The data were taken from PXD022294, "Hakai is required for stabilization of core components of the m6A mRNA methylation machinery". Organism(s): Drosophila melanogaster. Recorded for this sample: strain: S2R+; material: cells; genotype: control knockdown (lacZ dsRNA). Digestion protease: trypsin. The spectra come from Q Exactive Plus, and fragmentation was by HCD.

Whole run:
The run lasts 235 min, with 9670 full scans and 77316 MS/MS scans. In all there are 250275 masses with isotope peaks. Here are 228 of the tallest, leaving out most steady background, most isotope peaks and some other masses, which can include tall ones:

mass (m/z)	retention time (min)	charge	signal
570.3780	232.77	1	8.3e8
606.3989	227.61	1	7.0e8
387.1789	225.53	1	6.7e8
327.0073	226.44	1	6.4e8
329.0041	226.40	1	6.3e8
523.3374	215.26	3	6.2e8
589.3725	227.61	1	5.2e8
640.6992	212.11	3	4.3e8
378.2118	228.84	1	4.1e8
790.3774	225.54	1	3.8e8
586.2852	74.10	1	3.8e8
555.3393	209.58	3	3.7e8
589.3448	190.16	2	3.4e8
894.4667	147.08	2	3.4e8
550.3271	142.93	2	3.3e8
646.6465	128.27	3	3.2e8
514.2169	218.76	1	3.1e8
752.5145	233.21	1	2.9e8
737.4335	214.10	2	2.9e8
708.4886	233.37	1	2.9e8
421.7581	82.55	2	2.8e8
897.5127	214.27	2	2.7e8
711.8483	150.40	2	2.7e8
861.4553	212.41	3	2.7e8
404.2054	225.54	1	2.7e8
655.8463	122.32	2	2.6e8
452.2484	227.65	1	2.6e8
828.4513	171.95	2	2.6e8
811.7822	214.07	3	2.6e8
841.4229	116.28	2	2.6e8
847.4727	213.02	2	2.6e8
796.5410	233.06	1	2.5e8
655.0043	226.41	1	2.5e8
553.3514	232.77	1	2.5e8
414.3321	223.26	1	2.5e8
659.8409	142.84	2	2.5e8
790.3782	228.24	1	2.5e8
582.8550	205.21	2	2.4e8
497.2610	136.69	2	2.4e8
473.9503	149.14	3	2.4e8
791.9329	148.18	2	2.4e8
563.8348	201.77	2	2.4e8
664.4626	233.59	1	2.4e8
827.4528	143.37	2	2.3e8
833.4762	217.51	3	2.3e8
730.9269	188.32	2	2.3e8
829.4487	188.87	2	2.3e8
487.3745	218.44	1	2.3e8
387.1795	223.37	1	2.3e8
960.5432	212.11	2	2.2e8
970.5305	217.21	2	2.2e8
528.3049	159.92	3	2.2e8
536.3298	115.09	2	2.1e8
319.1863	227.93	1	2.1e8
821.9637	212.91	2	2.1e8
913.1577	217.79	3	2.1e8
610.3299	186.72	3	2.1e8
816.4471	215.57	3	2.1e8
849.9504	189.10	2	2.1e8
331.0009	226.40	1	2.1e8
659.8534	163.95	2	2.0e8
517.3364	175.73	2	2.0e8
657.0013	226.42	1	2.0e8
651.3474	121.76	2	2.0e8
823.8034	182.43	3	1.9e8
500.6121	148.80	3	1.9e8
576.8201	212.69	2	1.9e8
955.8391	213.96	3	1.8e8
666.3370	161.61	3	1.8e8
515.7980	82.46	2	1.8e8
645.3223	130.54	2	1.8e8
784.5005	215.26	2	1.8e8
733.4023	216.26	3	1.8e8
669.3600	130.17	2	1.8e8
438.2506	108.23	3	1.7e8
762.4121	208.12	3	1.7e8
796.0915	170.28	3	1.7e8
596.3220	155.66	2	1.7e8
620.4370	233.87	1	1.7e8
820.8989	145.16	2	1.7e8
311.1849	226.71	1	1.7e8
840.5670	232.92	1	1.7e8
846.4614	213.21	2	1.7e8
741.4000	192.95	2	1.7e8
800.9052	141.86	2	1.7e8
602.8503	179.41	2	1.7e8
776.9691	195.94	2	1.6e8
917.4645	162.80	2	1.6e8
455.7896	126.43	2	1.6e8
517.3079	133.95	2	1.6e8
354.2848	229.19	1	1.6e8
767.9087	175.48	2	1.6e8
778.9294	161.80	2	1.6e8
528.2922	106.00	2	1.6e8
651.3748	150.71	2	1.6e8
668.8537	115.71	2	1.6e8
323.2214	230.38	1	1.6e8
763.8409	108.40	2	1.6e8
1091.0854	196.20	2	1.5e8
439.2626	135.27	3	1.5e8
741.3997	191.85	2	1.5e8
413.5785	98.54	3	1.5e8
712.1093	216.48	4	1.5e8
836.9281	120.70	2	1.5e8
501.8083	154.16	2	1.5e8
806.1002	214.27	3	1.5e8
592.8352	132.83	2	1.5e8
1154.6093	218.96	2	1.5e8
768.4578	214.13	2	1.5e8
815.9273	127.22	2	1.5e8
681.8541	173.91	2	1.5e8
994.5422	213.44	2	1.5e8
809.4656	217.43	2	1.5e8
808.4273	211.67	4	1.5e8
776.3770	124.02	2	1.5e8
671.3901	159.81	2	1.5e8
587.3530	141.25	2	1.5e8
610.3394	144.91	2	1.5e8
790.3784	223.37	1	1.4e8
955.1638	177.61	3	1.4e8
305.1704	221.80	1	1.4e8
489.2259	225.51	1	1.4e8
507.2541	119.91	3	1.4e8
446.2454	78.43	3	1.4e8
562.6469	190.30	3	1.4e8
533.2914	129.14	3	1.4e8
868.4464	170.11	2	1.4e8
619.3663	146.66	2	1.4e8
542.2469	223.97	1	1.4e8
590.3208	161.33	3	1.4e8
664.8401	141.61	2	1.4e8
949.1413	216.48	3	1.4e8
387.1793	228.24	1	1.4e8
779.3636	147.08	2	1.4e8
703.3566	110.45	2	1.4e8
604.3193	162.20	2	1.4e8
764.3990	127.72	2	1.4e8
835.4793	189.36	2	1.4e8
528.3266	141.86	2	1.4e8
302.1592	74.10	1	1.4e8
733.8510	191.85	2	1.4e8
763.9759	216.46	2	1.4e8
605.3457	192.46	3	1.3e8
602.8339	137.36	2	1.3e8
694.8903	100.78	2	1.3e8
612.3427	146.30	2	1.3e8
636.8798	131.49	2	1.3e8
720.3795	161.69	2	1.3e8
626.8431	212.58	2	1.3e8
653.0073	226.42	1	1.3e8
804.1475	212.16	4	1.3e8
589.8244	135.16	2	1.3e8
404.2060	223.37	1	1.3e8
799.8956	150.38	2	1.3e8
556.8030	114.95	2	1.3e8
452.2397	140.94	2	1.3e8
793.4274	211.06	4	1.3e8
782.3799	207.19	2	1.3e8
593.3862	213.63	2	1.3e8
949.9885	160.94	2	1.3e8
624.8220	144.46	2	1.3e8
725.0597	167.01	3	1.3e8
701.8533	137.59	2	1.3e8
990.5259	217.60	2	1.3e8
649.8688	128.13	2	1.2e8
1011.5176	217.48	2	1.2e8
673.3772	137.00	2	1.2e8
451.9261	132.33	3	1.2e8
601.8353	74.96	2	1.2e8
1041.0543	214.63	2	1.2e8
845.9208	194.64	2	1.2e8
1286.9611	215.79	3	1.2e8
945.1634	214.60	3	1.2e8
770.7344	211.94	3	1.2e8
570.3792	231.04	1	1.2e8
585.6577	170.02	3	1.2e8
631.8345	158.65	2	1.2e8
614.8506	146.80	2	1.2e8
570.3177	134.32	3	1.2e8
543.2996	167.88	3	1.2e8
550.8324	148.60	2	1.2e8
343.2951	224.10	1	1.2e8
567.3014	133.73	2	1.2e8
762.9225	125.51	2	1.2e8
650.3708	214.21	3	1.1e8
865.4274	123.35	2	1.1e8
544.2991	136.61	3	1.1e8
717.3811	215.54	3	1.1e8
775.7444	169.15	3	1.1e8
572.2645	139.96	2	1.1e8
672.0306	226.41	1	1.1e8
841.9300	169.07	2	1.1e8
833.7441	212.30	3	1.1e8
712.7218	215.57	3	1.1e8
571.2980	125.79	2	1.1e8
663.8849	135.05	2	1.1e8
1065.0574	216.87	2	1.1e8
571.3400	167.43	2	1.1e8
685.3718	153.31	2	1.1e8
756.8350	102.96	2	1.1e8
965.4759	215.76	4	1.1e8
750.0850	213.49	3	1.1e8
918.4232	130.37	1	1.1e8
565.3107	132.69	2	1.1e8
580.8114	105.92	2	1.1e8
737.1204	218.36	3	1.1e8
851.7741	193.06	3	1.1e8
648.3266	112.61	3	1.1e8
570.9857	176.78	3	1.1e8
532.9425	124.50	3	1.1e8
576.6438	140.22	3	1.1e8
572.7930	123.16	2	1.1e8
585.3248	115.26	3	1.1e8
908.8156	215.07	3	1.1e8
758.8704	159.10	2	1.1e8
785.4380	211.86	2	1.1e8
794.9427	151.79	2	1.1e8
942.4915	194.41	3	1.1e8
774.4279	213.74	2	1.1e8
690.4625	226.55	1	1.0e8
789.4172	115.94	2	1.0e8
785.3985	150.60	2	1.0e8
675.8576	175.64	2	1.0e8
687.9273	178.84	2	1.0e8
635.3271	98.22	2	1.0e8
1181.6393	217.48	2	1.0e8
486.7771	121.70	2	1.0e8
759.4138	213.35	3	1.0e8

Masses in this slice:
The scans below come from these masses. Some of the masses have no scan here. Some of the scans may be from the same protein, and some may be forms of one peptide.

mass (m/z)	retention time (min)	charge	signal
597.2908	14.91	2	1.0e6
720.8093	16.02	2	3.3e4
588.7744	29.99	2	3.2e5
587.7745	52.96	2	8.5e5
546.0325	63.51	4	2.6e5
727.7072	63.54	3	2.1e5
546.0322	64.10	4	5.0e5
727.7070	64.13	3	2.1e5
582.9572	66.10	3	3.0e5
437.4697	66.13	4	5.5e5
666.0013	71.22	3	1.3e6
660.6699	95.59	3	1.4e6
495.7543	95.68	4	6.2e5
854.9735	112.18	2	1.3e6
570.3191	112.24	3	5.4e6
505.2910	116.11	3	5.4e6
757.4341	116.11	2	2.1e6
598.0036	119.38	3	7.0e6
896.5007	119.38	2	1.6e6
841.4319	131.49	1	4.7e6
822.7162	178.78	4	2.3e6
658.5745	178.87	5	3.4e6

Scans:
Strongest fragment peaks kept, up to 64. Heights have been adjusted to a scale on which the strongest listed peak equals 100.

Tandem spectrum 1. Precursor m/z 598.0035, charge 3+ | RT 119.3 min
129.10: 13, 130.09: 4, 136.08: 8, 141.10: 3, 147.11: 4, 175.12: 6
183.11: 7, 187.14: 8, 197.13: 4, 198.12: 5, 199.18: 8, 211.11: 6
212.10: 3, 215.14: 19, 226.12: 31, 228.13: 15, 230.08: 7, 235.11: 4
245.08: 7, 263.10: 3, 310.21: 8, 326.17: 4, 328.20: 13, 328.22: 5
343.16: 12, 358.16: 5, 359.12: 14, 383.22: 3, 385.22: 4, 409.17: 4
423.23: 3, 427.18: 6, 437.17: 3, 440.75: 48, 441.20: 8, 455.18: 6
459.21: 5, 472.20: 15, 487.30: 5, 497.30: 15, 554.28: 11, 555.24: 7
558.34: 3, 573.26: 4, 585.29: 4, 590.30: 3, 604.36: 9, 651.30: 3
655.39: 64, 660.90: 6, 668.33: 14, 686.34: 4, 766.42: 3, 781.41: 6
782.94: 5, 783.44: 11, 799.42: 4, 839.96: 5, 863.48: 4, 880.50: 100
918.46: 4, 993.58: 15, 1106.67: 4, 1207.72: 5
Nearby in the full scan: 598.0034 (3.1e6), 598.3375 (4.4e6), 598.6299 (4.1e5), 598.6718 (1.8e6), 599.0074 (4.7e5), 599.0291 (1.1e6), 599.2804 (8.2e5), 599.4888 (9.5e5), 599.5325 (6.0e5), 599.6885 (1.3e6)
ID: INDEITIIPQPASKPR (confident)
Peak identities: 880.50 -> y8 | 655.39 -> y6 | 440.75 -> y8^2 | 226.12 -> int PQ | 215.14 -> int IT | 472.20 -> b4 | 993.58 -> y9 | 228.13 -> b2 | 497.30 -> y9^2 | 668.33 -> b6-H2O | 359.12 -> int NDE | 328.20 -> y6^2 | 343.16 -> b3 | 783.44 -> y7 | 604.36 -> y11^2 | 187.14 -> int IT-CO | 310.21 -> int ITI-H2O | 245.08 -> int DE | 230.08 -> int ND | 781.41 -> b7-H2O | 455.18 -> b4-NH3 | 211.11 -> b2-NH3 | 660.90 -> y12^2 | 175.12 -> y1 | 358.16 -> int DEI | 198.12 -> int PQ-CO | 782.94 -> y14^2 | 1207.72 -> y11 | 459.21 -> int DEIT | 839.96 -> y15^2 | 328.22 -> int ITI | 487.30 -> y4 | 1106.67 -> y10 | 686.34 -> b6 | 197.13 -> int IT-H2O | 799.42 -> b7 | 863.48 -> y8-NH3 | 585.29 -> b5 | 383.22 -> y7-H2O^2 | 558.34 -> y5 | 766.42 -> y7-NH3

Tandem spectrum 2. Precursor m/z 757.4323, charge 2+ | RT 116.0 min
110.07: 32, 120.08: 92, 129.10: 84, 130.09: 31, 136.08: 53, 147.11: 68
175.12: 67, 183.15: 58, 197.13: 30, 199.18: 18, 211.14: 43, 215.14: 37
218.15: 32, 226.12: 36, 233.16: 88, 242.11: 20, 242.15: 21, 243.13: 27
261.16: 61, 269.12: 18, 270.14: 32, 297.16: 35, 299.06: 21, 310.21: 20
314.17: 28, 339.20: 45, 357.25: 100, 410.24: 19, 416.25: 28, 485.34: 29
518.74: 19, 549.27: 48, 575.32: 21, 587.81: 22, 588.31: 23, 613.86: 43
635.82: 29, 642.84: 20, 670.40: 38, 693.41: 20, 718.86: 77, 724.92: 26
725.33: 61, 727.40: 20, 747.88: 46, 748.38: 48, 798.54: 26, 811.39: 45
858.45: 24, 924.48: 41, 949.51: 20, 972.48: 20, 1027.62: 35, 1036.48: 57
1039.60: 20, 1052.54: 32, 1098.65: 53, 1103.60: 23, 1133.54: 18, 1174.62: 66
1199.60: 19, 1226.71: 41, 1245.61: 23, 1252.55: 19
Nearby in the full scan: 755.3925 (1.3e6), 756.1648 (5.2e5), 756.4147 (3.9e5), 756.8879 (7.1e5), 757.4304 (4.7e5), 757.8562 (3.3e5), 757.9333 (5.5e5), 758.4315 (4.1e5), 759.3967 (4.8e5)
ID: SSLGAANDSLLKPLK (confident)
Peak identities: 357.25 -> y3 | 129.10 -> y1-H2O | 147.11 -> y1 | 1098.65 -> y10 | 613.86 -> y12^2 | 1226.71 -> y12 | 670.40 -> y13^2 | 1027.62 -> y9 | 270.14 -> b3-H2O | 130.09 -> y1-NH3 | 485.34 -> y4 | 798.54 -> y7 | 242.15 -> int LGA

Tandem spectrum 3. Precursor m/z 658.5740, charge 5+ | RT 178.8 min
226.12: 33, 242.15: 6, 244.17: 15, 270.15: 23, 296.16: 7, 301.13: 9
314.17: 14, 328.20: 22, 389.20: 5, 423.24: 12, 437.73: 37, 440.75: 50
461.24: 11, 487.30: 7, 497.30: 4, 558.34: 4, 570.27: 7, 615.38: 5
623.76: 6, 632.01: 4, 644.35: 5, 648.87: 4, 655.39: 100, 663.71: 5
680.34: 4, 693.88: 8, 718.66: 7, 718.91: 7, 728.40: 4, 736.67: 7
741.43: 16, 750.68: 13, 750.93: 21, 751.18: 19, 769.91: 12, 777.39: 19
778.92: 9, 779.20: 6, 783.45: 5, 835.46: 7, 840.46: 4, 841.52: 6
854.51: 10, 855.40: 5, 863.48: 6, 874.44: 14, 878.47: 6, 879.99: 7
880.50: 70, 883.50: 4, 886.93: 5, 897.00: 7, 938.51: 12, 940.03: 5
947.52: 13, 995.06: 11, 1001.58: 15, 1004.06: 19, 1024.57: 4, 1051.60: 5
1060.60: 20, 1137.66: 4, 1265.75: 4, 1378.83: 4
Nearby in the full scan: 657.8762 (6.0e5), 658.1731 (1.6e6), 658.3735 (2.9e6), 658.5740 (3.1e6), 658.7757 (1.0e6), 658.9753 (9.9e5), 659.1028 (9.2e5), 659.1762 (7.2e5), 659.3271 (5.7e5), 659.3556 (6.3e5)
ID: SSLGAANDSLLKPLKINDEITIIPQPASKPR at M+2 (tentative); else SSLGAANDSLLKPLKIN[Deamidated]DEITIIPQPASKPR at M+1 (doubtful)
Either deamidation, or the instrument picked a heavier isotope.
Peak identities, assuming the first: 655.39 -> y6 | 880.50 -> y8 | 440.75 -> y8^2 | 270.15 -> b3-H2O | 328.20 -> y6^2 | 487.30 -> y4 | 242.15 -> int LGA | 863.48 -> y8-NH3 | 783.45 -> y7 | 497.30 -> y9^2 | 558.34 -> y5

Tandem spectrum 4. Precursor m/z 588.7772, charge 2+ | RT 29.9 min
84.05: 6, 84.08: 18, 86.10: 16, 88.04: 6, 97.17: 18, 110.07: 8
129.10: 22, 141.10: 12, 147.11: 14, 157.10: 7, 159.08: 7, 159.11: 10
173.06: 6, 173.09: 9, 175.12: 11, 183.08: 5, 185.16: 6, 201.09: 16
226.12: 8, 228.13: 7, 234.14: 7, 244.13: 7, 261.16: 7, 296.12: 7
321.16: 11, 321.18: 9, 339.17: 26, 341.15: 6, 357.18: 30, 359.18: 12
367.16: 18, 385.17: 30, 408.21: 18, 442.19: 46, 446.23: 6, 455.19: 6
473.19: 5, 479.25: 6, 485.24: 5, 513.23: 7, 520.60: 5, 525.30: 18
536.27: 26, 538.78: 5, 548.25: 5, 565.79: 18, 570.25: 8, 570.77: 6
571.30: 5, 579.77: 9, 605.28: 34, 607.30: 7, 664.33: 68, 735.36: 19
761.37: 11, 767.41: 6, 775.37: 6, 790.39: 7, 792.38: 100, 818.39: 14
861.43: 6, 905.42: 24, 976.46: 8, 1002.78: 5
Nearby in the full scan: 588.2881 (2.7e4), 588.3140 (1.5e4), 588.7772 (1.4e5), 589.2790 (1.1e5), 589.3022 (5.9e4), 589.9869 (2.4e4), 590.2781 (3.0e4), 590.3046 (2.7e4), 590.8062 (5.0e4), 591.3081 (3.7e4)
ID: [Gln->pyro-Glu]-QSSVGAGAGASSSK (confident)
Peak identities: 792.38 -> y10 | 664.33 -> y8 | 442.19 -> b5 | 385.17 -> b4 | 357.18 -> a4 | 536.27 -> y6 | 129.10 -> y1-H2O | 735.36 -> y9 | 367.16 -> b4-H2O | 408.21 -> y4 | 84.08 -> immonium K-NH3 | 147.11 -> y1 | 359.18 -> y9-H2O^2 | 579.77 -> parent-H2O^2 | 321.18 -> y3 | 226.12 -> int SVG-H2O | 570.25 -> b7 | 159.08 -> int AS | 228.13 -> int VGA | 513.23 -> b6 | 157.10 -> int VG | 234.14 -> y2 | 244.13 -> int SVG | 607.30 -> y7 | 84.05 -> a1 | 446.23 -> y11^2 | 479.25 -> y5 | 485.24 -> a6

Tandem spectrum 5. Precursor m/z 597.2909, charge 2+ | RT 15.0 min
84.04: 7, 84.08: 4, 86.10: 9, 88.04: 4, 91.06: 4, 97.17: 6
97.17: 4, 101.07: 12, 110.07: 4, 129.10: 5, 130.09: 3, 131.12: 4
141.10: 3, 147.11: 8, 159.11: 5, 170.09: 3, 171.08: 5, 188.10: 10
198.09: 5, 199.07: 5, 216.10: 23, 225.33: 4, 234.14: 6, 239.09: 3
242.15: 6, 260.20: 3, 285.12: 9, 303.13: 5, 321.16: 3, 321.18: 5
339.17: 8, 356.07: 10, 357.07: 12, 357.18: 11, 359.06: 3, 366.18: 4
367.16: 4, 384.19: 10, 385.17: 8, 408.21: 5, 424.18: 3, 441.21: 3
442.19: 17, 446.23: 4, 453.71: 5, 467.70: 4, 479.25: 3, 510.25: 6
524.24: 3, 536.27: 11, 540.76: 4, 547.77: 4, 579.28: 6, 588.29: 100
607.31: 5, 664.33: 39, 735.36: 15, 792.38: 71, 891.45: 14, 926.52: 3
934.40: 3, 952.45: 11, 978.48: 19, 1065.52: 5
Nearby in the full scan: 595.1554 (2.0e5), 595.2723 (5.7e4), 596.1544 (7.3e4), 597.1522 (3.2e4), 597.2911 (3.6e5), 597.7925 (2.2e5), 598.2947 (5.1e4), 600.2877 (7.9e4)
Relative to scan 4, the neutral mass is about 17.03 Da heavier. Shared peaks include scan 4's y4, y5, y6, y7, y8, y9, y10 and y11^2.
ID: QSSVGAGAGASSSK (confident)
Peak identities: 588.29 -> parent-H2O^2 | 792.38 -> y10 | 664.33 -> y8 | 216.10 -> b2 | 978.48 -> y12 | 442.19 -> b5-NH3 | 735.36 -> y9 | 891.45 -> y11 | 101.07 -> a1 | 536.27 -> y6 | 188.10 -> a2 | 384.19 -> b4-H2O | 285.12 -> b3-H2O | 147.11 -> y1 | 385.17 -> b4-NH3 | 84.04 -> immonium Q-NH3 | 234.14 -> y2 | 1065.52 -> y13 | 408.21 -> y4 | 129.10 -> y1-H2O | 303.13 -> b3 | 198.09 -> b2-H2O | 607.31 -> y7 | 321.18 -> y3 | 199.07 -> b2-NH3 | 446.23 -> y11^2 | 84.08 -> immonium K-NH3 | 479.25 -> y5 | 130.09 -> y1-NH3 | 441.21 -> b5-H2O

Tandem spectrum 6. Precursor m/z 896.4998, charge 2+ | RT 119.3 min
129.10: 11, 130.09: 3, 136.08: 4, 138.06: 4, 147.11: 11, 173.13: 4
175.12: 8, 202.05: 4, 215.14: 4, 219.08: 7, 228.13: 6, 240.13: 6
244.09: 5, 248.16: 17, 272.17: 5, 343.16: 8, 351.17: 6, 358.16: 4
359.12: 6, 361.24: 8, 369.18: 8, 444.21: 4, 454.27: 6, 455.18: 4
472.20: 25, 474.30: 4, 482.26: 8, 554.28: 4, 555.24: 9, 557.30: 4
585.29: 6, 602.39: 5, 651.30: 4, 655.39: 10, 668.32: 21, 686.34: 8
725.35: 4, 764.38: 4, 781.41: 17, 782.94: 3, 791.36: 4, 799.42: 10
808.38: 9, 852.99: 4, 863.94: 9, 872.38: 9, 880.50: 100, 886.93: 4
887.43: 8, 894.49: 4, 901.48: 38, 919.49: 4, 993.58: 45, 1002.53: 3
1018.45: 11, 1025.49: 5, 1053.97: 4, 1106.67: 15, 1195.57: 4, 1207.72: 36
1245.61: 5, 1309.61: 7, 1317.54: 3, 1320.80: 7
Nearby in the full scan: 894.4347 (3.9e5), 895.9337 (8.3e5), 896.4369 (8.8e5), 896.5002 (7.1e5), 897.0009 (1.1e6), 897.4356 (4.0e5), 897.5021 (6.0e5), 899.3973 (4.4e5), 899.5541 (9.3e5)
The same neutral mass as scan 1, at another charge and at about the same time. Shared peaks include that scan's b7, y1, y6, y8, y9, y10, y11 and y14^2.
ID: INDEITIIPQPASKPR (confident)
Peak identities: 880.50 -> y8 | 993.58 -> y9 | 1207.72 -> y11 | 472.20 -> b4 | 668.32 -> b6-H2O | 781.41 -> b7-H2O | 1106.67 -> y10 | 655.39 -> y6 | 799.42 -> b7 | 343.16 -> b3 | 686.34 -> b6 | 175.12 -> y1 | 1320.80 -> y12 | 359.12 -> int NDE | 585.29 -> b5 | 228.13 -> b2 | 272.17 -> y2 | 455.18 -> b4-NH3 | 358.16 -> int DEI | 444.21 -> a4 | 215.14 -> int IT | 557.30 -> a5 | 894.49 -> b8-H2O | 782.94 -> y14^2

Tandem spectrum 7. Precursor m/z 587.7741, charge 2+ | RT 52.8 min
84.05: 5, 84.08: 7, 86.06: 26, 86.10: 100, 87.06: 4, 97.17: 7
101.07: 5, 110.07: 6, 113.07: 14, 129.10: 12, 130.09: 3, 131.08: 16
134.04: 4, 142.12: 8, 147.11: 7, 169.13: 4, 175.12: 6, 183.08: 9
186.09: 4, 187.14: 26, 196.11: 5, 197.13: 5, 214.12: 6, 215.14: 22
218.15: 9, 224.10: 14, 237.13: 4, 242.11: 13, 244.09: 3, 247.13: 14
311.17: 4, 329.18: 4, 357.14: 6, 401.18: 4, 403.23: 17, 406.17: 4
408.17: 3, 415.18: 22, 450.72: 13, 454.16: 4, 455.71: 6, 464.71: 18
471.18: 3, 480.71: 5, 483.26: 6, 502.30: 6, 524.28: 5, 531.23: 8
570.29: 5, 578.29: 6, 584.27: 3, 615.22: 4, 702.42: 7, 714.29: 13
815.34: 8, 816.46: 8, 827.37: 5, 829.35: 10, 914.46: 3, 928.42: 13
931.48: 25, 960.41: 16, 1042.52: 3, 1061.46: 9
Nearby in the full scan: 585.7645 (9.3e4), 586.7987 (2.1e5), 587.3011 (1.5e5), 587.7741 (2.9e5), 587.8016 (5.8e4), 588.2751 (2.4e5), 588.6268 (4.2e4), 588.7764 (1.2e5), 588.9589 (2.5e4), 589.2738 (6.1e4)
ID: ITNM[Oxidation]ESHVID (confident)
Peak identities: 86.10 -> immonium L/I | 187.14 -> a2 | 415.18 -> b7^2 | 215.14 -> b2 | 464.71 -> b8^2 | 960.41 -> y8 | 247.13 -> y2 | 928.42 -> b8 | 829.35 -> b7 | 1061.46 -> y9 | 531.23 -> y9^2 | 483.26 -> y4 | 455.71 -> b8-H2O^2 | 110.07 -> immonium H | 480.71 -> y8^2 | 570.29 -> y5 | 197.13 -> b2-H2O | 84.05 -> immonium E-H2O | 87.06 -> immonium N | 406.17 -> b7-H2O^2 | 329.18 -> b3 | 134.04 -> y1 | 237.13 -> int HV | 311.17 -> b3-H2O

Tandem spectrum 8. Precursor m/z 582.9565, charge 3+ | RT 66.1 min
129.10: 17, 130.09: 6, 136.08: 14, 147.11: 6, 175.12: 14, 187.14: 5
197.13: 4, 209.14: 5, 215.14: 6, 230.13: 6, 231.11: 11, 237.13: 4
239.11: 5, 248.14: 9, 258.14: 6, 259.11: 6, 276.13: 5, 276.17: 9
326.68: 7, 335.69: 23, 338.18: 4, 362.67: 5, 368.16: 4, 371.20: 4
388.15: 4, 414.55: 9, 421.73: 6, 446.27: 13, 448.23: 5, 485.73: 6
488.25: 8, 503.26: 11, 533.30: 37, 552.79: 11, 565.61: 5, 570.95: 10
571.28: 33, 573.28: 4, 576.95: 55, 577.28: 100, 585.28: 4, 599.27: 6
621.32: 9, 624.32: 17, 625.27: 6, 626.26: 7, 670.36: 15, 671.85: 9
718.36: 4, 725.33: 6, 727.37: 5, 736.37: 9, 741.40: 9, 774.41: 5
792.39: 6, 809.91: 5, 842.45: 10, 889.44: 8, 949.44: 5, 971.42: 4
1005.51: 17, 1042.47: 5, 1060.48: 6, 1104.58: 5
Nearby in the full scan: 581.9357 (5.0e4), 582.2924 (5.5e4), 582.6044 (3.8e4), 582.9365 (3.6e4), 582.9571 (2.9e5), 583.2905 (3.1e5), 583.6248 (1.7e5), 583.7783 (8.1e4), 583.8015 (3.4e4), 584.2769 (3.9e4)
ID: QFETHVYTAHSTVAR (confident)
Peak identities: 577.28 -> parent-NH3^3 | 576.95 -> parent-H2O^3 | 533.30 -> y5 | 335.69 -> y6^2 | 1005.51 -> y9 | 670.36 -> y6 | 136.08 -> immonium Y | 175.12 -> y1 | 446.27 -> y4 | 552.79 -> y10^2 | 503.26 -> y9^2 | 842.45 -> y8 | 621.32 -> y11^2 | 736.37 -> y13^2 | 671.85 -> y12^2 | 741.40 -> y7 | 248.14 -> a2 | 626.26 -> b5-NH3 | 326.68 -> y6-H2O^2 | 259.11 -> b2-NH3 | 421.73 -> y8^2 | 599.27 -> b10-NH3^2 | 725.33 -> b6-NH3 | 625.27 -> b5-H2O | 1060.48 -> b9-NH3 | 809.91 -> y14^2 | 1104.58 -> y10 | 727.37 -> y13-H2O^2 | 239.11 -> int TH | 362.67 -> b6-H2O^2 | 448.23 -> y12^3 | 209.14 -> int HV-CO | 276.13 -> b2 | 338.18 -> int THV | 237.13 -> int HV | 368.16 -> int ETH | 371.20 -> y7^2 | 388.15 -> b3-NH3

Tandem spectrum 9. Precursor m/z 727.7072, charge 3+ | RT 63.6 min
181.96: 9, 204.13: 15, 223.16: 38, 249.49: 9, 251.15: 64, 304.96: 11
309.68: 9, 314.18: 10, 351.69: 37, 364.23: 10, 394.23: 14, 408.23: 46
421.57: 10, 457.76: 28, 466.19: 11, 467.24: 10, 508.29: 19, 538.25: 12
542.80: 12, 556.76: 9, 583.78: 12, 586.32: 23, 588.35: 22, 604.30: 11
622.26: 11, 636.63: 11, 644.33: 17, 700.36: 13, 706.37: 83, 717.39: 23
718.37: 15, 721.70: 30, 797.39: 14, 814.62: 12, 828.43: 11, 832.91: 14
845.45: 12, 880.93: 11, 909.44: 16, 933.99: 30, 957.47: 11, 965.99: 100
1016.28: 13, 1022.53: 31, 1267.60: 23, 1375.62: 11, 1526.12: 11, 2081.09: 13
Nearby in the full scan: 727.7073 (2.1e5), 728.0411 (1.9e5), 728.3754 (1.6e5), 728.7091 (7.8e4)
ID: HLLGSHGLVTSSM[Oxidation]QEAANKGK (confident)
Peak identities: 965.99 -> y19^2 | 706.37 -> parent-CH4SO^3 | 251.15 -> b2 | 408.23 -> b8^2 | 223.16 -> a2 | 351.69 -> b7^2 | 1022.53 -> y20^2 | 933.99 -> y19-CH4SO^2 | 721.70 -> parent-H2O^3 | 457.76 -> b9^2 | 717.39 -> y7 | 1267.60 -> y12 | 586.32 -> b12-H2O^2 | 588.35 -> y6 | 508.29 -> b5 | 644.33 -> y19^3 | 909.44 -> y18^2 | 204.13 -> y2 | 832.91 -> b16^2 | 797.39 -> b15^2 | 700.36 -> y7-NH3 | 845.45 -> y8 | 542.80 -> b11-H2O^2 | 583.78 -> y11^2 | 880.93 -> y17^2 | 828.43 -> y8-NH3 | 957.47 -> y19-NH3^2 | 364.23 -> b3 | 314.18 -> int ANK

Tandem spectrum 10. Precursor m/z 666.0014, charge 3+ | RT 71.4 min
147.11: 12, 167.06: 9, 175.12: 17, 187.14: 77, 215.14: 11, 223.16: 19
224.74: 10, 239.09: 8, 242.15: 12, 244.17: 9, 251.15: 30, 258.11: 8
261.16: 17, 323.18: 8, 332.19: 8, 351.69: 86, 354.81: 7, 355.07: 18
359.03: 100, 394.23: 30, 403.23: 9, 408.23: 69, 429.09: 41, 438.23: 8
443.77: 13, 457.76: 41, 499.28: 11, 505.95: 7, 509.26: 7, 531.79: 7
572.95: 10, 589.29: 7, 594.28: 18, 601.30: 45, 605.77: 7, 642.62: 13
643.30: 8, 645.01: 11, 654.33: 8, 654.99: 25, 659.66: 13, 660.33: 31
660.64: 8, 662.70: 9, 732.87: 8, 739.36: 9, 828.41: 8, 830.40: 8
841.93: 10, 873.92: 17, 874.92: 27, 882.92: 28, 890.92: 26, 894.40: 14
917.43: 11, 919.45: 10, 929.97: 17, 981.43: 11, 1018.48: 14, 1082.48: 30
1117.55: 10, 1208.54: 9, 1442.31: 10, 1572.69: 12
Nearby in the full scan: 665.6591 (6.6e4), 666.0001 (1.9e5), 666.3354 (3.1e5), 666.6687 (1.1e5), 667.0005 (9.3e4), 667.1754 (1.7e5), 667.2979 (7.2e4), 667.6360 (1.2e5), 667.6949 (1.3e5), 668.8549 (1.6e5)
Relative to scan 9, the neutral mass is about 185.12 Da lighter. Shared peaks include that scan's b2, b7^2, b8^2 and b9^2. Moved by the same mass, divided by the ion's charge: that scan's y6 to 403.23 (y4 here), y8 to 660.33 (y6 here), y12 to 1082.48 (y10 here), y20^2 to 929.97 (y18^2 here).
ID: HLLGSHGLVTSSM[Oxidation]QEAANK (confident)
Peak identities: 351.69 -> b7^2 | 408.23 -> b8^2 | 457.76 -> b9^2 | 660.33 -> y6 | 251.15 -> b2 | 1082.48 -> y10 | 223.16 -> a2 | 929.97 -> y18^2 | 261.16 -> y2 | 1018.48 -> y10-CH4SO | 894.40 -> y8 | 147.11 -> y1 | 499.28 -> b10-H2O^2 | 917.43 -> y9-CH4SO | 981.43 -> y9 | 1117.55 -> y11-CH4SO | 403.23 -> y4 | 732.87 -> b14^2 | 332.19 -> y3 | 643.30 -> y6-NH3 | 323.18 -> b6^2 | 830.40 -> y8-CH4SO

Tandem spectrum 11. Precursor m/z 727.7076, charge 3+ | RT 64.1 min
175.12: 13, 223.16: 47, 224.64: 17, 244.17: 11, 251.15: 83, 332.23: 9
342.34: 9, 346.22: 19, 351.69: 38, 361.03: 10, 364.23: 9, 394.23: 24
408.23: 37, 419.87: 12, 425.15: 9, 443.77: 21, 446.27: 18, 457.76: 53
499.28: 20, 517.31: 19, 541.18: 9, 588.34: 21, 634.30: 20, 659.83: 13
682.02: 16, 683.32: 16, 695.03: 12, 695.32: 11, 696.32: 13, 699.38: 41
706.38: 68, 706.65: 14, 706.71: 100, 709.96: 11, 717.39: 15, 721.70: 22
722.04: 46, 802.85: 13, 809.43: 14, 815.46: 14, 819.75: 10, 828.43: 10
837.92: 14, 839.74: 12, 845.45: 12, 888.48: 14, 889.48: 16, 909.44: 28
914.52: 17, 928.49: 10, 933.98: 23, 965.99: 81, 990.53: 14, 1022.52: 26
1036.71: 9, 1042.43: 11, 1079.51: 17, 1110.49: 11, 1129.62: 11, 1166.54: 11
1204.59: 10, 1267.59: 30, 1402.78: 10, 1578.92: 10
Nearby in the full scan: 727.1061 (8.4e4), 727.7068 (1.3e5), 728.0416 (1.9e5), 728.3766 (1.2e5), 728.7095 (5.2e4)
The same precursor as scan 9. Shared peaks include scan 9's b9^2, y6, y7, y8, y12, y18^2, y19^2 and y20^2.
ID: HLLGSHGLVTSSM[Oxidation]QEAANKGK (confident)
Peak identities: 706.71 -> parent-CH4SO^3 13C | 251.15 -> b2 | 965.99 -> y19^2 | 706.38 -> parent-CH4SO^3 | 457.76 -> b9^2 | 223.16 -> a2 | 722.04 -> parent-NH3^3 | 699.38 -> y7-H2O | 351.69 -> b7^2 | 408.23 -> b8^2 | 1267.59 -> y12 | 909.44 -> y18^2 | 1022.52 -> y20^2 | 933.98 -> y19-CH4SO^2 | 721.70 -> parent-H2O^3 | 588.34 -> y6 | 634.30 -> y12^2 | 499.28 -> b10-H2O^2 | 517.31 -> y5 | 346.22 -> b3-H2O | 446.27 -> y4 | 914.52 -> b9 | 1079.51 -> y10 | 682.02 -> y20^3 | 717.39 -> y7 | 815.46 -> b8 | 990.53 -> y20-CH4SO^2 | 659.83 -> b13-H2O^2 | 845.45 -> y8 | 1166.54 -> y11 | 828.43 -> y8-NH3 | 928.49 -> y9-CH4SO | 364.23 -> b3 | 332.23 -> y3

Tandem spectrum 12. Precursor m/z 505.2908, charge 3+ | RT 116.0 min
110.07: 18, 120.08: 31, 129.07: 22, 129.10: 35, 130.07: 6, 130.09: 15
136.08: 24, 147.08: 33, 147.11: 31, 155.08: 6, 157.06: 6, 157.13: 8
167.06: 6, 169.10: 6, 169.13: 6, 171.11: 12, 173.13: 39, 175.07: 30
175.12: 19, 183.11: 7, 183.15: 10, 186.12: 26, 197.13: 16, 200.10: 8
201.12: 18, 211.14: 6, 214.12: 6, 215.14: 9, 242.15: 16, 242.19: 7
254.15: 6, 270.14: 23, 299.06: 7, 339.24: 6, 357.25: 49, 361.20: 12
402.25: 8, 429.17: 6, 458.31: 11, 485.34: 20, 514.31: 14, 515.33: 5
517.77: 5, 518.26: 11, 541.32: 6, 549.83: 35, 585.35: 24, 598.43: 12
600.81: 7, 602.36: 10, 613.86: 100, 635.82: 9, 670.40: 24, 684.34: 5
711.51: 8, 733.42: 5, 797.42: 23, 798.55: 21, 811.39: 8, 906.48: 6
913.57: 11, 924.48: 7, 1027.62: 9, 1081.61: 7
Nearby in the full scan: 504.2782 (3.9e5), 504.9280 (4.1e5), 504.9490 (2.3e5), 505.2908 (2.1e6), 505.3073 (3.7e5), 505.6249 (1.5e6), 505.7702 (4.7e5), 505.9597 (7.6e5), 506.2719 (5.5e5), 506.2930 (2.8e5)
The same neutral mass as scan 2, at another charge and at about the same time. The peaks in common include that scan's y1, y3, y4, y7, y9, y12^2 and y13^2.
ID: SSLGAANDSLLKPLK (confident)
Peak identities: 613.86 -> y12^2 | 357.25 -> y3 | 173.13 -> int SL-CO | 549.83 -> y10^2 | 129.10 -> y1-H2O | 147.08 -> a2 | 147.11 -> y1 | 175.07 -> b2 | 585.35 -> y11^2 | 670.40 -> y13^2 | 270.14 -> b3-H2O | 129.07 -> int GA | 798.55 -> y7 | 485.34 -> y4 | 201.12 -> int SL | 242.15 -> int LGA | 130.09 -> y1-NH3 | 514.31 -> y9^2 | 171.11 -> int LG | 598.43 -> y5 | 913.57 -> y8 | 183.15 -> int PL-CO | 1027.62 -> y9 | 711.51 -> y6 | 200.10 -> int GAA | 183.11 -> int SL-H2O | 242.19 -> y2-H2O | 339.24 -> y3-H2O | 541.32 -> y10-NH3^2 | 157.06 -> b2-H2O | 211.14 -> int PL

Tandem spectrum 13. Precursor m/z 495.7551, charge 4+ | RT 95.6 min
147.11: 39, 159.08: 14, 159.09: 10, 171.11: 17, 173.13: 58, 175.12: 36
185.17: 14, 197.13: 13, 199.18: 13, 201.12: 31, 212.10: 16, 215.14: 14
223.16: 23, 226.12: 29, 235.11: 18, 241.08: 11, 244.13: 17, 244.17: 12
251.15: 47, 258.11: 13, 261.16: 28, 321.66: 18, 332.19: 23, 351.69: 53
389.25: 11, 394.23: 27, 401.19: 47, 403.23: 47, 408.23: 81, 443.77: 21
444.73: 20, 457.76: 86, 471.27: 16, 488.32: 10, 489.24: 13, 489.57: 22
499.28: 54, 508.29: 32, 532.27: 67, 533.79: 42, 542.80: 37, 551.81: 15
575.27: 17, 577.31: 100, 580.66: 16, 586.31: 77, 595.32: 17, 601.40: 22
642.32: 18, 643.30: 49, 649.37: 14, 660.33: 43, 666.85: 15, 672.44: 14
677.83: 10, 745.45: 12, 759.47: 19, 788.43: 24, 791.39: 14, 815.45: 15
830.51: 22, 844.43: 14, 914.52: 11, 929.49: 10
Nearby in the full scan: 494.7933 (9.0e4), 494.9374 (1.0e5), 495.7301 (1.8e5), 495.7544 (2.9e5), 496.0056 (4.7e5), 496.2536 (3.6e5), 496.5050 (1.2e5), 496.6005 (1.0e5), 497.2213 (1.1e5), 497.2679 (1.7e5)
Relative to scan 10, the neutral mass is about 15.99 Da lighter. Shared peaks include scan 10's b7^2, b8^2, b9^2, y1, y2, y3, y4 and y6.
ID: HLLGSHGLVTSSMQEAANK (confident)
Peak identities: 457.76 -> b9^2 | 408.23 -> b8^2 | 586.31 -> b12-H2O^2 | 532.27 -> y5 | 173.13 -> int VT-CO | 499.28 -> b10-H2O^2 | 351.69 -> b7^2 | 643.30 -> y6-NH3 | 251.15 -> b2 | 403.23 -> y4 | 660.33 -> y6 | 147.11 -> y1 | 542.80 -> b11-H2O^2 | 508.29 -> b5 | 201.12 -> int VT | 261.16 -> y2 | 332.19 -> y3 | 223.16 -> a2 | 642.32 -> y6-H2O | 321.66 -> y6-H2O^2 | 171.11 -> int LG | 595.32 -> b12^2 | 244.13 -> y2-NH3 | 551.81 -> b11^2 | 815.45 -> b8 | 258.11 -> int QE | 914.52 -> b9

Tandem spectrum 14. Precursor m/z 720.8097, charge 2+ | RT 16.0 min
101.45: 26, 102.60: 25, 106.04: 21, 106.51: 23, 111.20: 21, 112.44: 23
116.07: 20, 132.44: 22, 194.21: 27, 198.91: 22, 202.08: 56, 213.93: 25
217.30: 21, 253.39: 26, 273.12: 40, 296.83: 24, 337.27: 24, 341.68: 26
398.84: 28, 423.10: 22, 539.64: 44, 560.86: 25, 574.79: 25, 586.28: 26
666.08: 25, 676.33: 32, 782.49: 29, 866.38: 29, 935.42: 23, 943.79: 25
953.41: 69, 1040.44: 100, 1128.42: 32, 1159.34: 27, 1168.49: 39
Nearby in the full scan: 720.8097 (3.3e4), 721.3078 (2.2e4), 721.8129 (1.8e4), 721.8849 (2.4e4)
ID: NSAQSSGSGSGAGMSR (fairly confident)
Peak identities: 1040.44 -> y12 | 953.41 -> y11 | 202.08 -> b2 | 273.12 -> b3 | 1168.49 -> y13 | 866.38 -> y10

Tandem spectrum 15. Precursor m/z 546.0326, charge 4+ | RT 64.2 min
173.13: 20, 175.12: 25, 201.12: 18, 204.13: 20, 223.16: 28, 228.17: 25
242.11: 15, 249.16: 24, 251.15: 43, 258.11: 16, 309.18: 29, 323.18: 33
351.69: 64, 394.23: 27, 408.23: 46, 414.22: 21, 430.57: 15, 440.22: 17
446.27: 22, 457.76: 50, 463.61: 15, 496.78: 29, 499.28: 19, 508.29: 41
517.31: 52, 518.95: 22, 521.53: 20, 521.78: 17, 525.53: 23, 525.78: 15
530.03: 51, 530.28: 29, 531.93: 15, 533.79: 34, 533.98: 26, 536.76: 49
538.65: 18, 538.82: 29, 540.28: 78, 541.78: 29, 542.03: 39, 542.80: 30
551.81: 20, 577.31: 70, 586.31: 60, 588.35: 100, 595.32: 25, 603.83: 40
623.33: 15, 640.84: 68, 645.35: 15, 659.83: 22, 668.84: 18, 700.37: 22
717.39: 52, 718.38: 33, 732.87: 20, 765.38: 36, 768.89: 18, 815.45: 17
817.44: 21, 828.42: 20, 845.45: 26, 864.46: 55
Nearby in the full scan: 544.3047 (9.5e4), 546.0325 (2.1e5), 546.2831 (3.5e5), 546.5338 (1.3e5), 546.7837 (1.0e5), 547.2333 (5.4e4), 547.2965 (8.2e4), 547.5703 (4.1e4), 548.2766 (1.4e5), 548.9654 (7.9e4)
The same neutral mass as scan 11, at another charge and at about the same time. The peaks in common include scan 11's b8, b8^2, b9^2, y4, y5, y6, y7 and y8.
ID: HLLGSHGLVTSSM[Oxidation]QEAANKGK (confident)
Peak identities: 588.35 -> y6 | 351.69 -> b7^2 | 586.31 -> b12-H2O^2 | 517.31 -> y5 | 717.39 -> y7 | 530.03 -> parent-CH4SO^4 | 457.76 -> b9^2 | 408.23 -> b8^2 | 251.15 -> b2 | 508.29 -> b5 | 542.03 -> parent-NH3^4 13C | 323.18 -> b6^2 | 542.80 -> b11-H2O^2 | 530.28 -> parent-CH4SO^4 13C | 541.78 -> parent-NH3^4 | 223.16 -> a2 | 845.45 -> y8 | 595.32 -> b12^2 | 659.83 -> b13-H2O^2 | 446.27 -> y4 | 414.22 -> y8-H2O^2 | 551.81 -> b11^2 | 173.13 -> int VT-CO | 828.42 -> y8-NH3 | 204.13 -> y2 | 732.87 -> b14^2 | 499.28 -> b10-H2O^2 | 668.84 -> b13^2 | 768.89 -> y15^2 | 201.12 -> int VT | 815.45 -> b8 | 258.11 -> int QE | 531.93 -> b15^3 | 645.35 -> b6

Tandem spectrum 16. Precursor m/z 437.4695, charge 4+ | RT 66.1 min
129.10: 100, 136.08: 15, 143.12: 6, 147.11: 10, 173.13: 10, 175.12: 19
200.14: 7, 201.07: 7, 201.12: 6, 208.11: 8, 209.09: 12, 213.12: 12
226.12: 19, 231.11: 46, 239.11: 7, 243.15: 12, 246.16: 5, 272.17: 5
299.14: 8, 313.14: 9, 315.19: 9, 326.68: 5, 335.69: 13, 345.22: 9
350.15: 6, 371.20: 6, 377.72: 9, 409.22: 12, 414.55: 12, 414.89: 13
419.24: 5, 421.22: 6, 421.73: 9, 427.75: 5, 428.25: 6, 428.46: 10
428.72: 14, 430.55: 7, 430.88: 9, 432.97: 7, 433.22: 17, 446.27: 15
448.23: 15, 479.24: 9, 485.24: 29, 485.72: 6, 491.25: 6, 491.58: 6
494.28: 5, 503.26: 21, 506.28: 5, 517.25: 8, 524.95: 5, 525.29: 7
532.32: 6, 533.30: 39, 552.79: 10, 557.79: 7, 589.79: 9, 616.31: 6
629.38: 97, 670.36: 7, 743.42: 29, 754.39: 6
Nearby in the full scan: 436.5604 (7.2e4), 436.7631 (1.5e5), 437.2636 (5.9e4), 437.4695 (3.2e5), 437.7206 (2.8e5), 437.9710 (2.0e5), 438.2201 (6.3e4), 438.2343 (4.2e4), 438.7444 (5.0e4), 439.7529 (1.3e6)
The same neutral mass as scan 8, at another charge and at about the same time. The peaks in common include scan 8's y5, y6, y6^2, y7^2, y8^2, y9^2, y10^2 and y12^3.
ID: QFETHVYTAHSTVAR (confident)
Peak identities: 533.30 -> y5 | 503.26 -> y9^2 | 175.12 -> y1 | 433.22 -> parent-NH3^4 | 136.08 -> immonium Y | 448.23 -> y12^3 | 446.27 -> y4 | 335.69 -> y6^2 | 414.55 -> y11^3 | 552.79 -> y10^2 | 345.22 -> y3 | 313.14 -> b5-H2O^2 | 421.73 -> y8^2 | 670.36 -> y6 | 432.97 -> parent-H2O^4 | 491.58 -> y13^3 13C | 371.20 -> y7^2 | 491.25 -> y13^3 | 246.16 -> y2 | 326.68 -> y6-H2O^2

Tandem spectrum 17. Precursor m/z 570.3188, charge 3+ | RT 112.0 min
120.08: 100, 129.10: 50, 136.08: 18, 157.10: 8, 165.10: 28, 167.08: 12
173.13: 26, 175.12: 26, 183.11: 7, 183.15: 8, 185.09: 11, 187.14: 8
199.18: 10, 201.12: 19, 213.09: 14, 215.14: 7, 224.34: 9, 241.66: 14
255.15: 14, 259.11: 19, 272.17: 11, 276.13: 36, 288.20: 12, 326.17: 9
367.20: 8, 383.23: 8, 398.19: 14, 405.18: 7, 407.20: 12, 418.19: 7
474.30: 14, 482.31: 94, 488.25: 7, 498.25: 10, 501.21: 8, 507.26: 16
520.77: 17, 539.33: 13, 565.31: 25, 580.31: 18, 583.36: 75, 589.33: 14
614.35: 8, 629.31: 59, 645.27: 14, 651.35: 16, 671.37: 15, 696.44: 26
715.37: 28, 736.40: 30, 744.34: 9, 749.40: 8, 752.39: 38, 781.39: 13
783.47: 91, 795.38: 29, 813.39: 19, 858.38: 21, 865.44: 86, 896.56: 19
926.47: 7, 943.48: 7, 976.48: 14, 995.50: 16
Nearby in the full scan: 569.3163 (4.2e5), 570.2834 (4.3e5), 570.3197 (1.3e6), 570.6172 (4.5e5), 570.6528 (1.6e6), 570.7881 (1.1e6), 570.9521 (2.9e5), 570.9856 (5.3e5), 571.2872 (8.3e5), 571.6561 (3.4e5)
ID: KPM[Oxidation]AGQPSISITPLPR (confident)
Peak identities: 482.31 -> y4 | 783.47 -> y7 | 583.36 -> y5 | 629.31 -> b6 | 795.38 -> b8-H2O | 696.44 -> y6 | 175.12 -> y1 | 565.31 -> b6-CH4SO | 896.56 -> y8 | 813.39 -> b8 | 995.50 -> b10-H2O | 507.26 -> b10^2 | 398.19 -> b8-H2O^2 | 241.66 -> y4^2 | 255.15 -> y2-NH3 | 407.20 -> b8^2 | 272.17 -> y2 | 498.25 -> b10-H2O^2 | 501.21 -> int PM[Oxidation]AGQ | 383.23 -> y7-H2O^2 | 749.40 -> b8-CH4SO | 926.47 -> b9

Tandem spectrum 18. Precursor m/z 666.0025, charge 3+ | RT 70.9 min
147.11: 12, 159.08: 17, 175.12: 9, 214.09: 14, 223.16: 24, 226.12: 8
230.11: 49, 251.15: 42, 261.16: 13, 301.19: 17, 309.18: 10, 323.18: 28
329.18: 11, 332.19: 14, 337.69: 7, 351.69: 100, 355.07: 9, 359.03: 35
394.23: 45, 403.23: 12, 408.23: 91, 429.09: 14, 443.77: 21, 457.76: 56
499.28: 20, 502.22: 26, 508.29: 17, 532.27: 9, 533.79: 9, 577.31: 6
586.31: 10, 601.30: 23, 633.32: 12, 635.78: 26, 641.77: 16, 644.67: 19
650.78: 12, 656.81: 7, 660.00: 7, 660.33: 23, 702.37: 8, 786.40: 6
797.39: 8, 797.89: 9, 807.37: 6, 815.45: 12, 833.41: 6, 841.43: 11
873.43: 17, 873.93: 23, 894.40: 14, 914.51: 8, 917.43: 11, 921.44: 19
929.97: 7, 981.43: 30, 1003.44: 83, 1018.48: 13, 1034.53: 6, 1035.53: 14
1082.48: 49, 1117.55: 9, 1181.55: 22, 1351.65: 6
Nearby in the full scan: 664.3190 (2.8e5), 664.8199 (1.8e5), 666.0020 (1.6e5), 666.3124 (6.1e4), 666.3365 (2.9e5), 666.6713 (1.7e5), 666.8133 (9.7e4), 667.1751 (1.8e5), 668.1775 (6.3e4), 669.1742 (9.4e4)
Same precursor as scan 10. Shared peaks include scan 10's y2, y3, y4, y6, y8, y9, y10 and y18^2.
ID: HLLGSHGLVTSSM[Oxidation]QEAANK (confident)
Peak identities: 351.69 -> b7^2 | 408.23 -> b8^2 | 457.76 -> b9^2 | 1082.48 -> y10 | 251.15 -> b2 | 981.43 -> y9 | 323.18 -> b6^2 | 223.16 -> a2 | 660.33 -> y6 | 873.93 -> y17^2 13C | 1181.55 -> y11 | 499.28 -> b10-H2O^2 | 644.67 -> parent-CH4SO^3 | 508.29 -> b5 | 873.43 -> y17^2 | 894.40 -> y8 | 332.19 -> y3 | 1018.48 -> y10-CH4SO | 261.16 -> y2 | 403.23 -> y4 | 815.45 -> b8 | 147.11 -> y1 | 917.43 -> y9-CH4SO | 841.43 -> y17-CH4SO^2 | 586.31 -> b12-H2O^2 | 1117.55 -> y11-CH4SO | 797.89 -> b15^2 13C | 532.27 -> y5 | 702.37 -> b7 | 797.39 -> b15^2 | 914.51 -> b9 | 660.00 -> parent-H2O^3 | 929.97 -> y18^2 | 807.37 -> y7 | 1351.65 -> y13

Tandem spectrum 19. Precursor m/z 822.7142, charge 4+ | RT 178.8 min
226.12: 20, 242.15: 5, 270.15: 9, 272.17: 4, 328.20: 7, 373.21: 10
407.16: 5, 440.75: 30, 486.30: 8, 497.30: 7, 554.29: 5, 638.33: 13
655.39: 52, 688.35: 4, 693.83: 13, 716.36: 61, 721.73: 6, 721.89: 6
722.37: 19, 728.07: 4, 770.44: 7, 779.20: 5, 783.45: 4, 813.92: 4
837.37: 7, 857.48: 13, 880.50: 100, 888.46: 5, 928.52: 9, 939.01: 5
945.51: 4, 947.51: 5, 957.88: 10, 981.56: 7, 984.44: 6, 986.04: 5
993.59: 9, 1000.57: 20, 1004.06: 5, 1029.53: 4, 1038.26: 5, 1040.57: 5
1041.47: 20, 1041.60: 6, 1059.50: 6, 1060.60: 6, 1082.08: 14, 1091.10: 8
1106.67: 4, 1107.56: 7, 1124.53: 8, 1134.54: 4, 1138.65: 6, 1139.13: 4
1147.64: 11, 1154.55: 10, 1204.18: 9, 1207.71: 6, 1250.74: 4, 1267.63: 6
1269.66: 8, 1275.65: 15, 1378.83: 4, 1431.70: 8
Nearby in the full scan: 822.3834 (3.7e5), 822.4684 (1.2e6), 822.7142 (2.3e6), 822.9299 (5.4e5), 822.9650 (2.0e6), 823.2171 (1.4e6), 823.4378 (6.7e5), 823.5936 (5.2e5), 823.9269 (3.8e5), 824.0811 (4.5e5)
ID: SSLGAANDSLLKPLKINDEITIIPQPASKPR at M+1 (fairly confident)
Peak identities: 880.50 -> y8 | 655.39 -> y6 | 440.75 -> y8^2 | 1000.57 -> y28^3 | 226.12 -> int PQ | 1082.08 -> b21-H2O^2 | 1147.64 -> b22^2 | 957.88 -> y26^3 | 270.15 -> b3-H2O | 1204.18 -> b23^2 | 993.59 -> y9 | 1091.10 -> b21^2 | 497.30 -> y9^2 | 981.56 -> y27^3 | 328.20 -> y6^2 | 1207.71 -> y11 | 1040.57 -> b20^2 | 242.15 -> int LGA | 1139.13 -> b22-NH3^2 | 1029.53 -> b11 | 272.17 -> y2 | 1106.67 -> y10 | 783.45 -> y7

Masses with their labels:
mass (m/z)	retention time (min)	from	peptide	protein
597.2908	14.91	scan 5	QSSVGAGAGASSSK	MEP-1
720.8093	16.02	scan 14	NSAQSSGSGSGAGMSR	MEP-1
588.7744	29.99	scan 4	[Gln->pyro-Glu]-QSSVGAGAGASSSK	MEP-1
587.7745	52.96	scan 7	ITNM[Oxidation]ESHVID	MEP-1
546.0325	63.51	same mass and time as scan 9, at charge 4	HLLGSHGLVTSSM[Oxidation]QEAANKGK	MEP-1
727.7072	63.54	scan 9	HLLGSHGLVTSSM[Oxidation]QEAANKGK	MEP-1
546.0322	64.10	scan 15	HLLGSHGLVTSSM[Oxidation]QEAANKGK	MEP-1
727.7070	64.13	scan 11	HLLGSHGLVTSSM[Oxidation]QEAANKGK	MEP-1
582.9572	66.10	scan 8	QFETHVYTAHSTVAR	MEP-1
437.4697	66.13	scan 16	QFETHVYTAHSTVAR	MEP-1
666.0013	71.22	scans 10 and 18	HLLGSHGLVTSSM[Oxidation]QEAANK	MEP-1
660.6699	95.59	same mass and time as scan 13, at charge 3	HLLGSHGLVTSSMQEAANK	MEP-1
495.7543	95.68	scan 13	HLLGSHGLVTSSMQEAANK	MEP-1
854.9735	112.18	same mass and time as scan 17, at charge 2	KPM[Oxidation]AGQPSISITPLPR	MEP-1
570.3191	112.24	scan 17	KPM[Oxidation]AGQPSISITPLPR	MEP-1
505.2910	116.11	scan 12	SSLGAANDSLLKPLK	MEP-1
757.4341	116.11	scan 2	SSLGAANDSLLKPLK	MEP-1
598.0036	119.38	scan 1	INDEITIIPQPASKPR	MEP-1
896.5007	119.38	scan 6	INDEITIIPQPASKPR	MEP-1
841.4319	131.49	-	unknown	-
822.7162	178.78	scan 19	SSLGAANDSLLKPLKINDEITIIPQPASKPR at M+1	MEP-1
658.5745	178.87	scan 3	SSLGAANDSLLKPLKINDEITIIPQPASKPR at M+2 (only a guess)	MEP-1, if the peptide is right

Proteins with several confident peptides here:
- Scans 1, 2, 4, 5, 6, 7, 8, 9, 10, 11, 12, 13, 14, 15, 16, 17, 18 and 19: 10 peptides of MOG interacting and ectopic P-granules protein 1 (MEP-1, Q0E8J0). These scans cover residues 897-926, 1005-1025, 1074-1088 and 1096-1152 of its 1152 residues. Scan 3 may belong here too.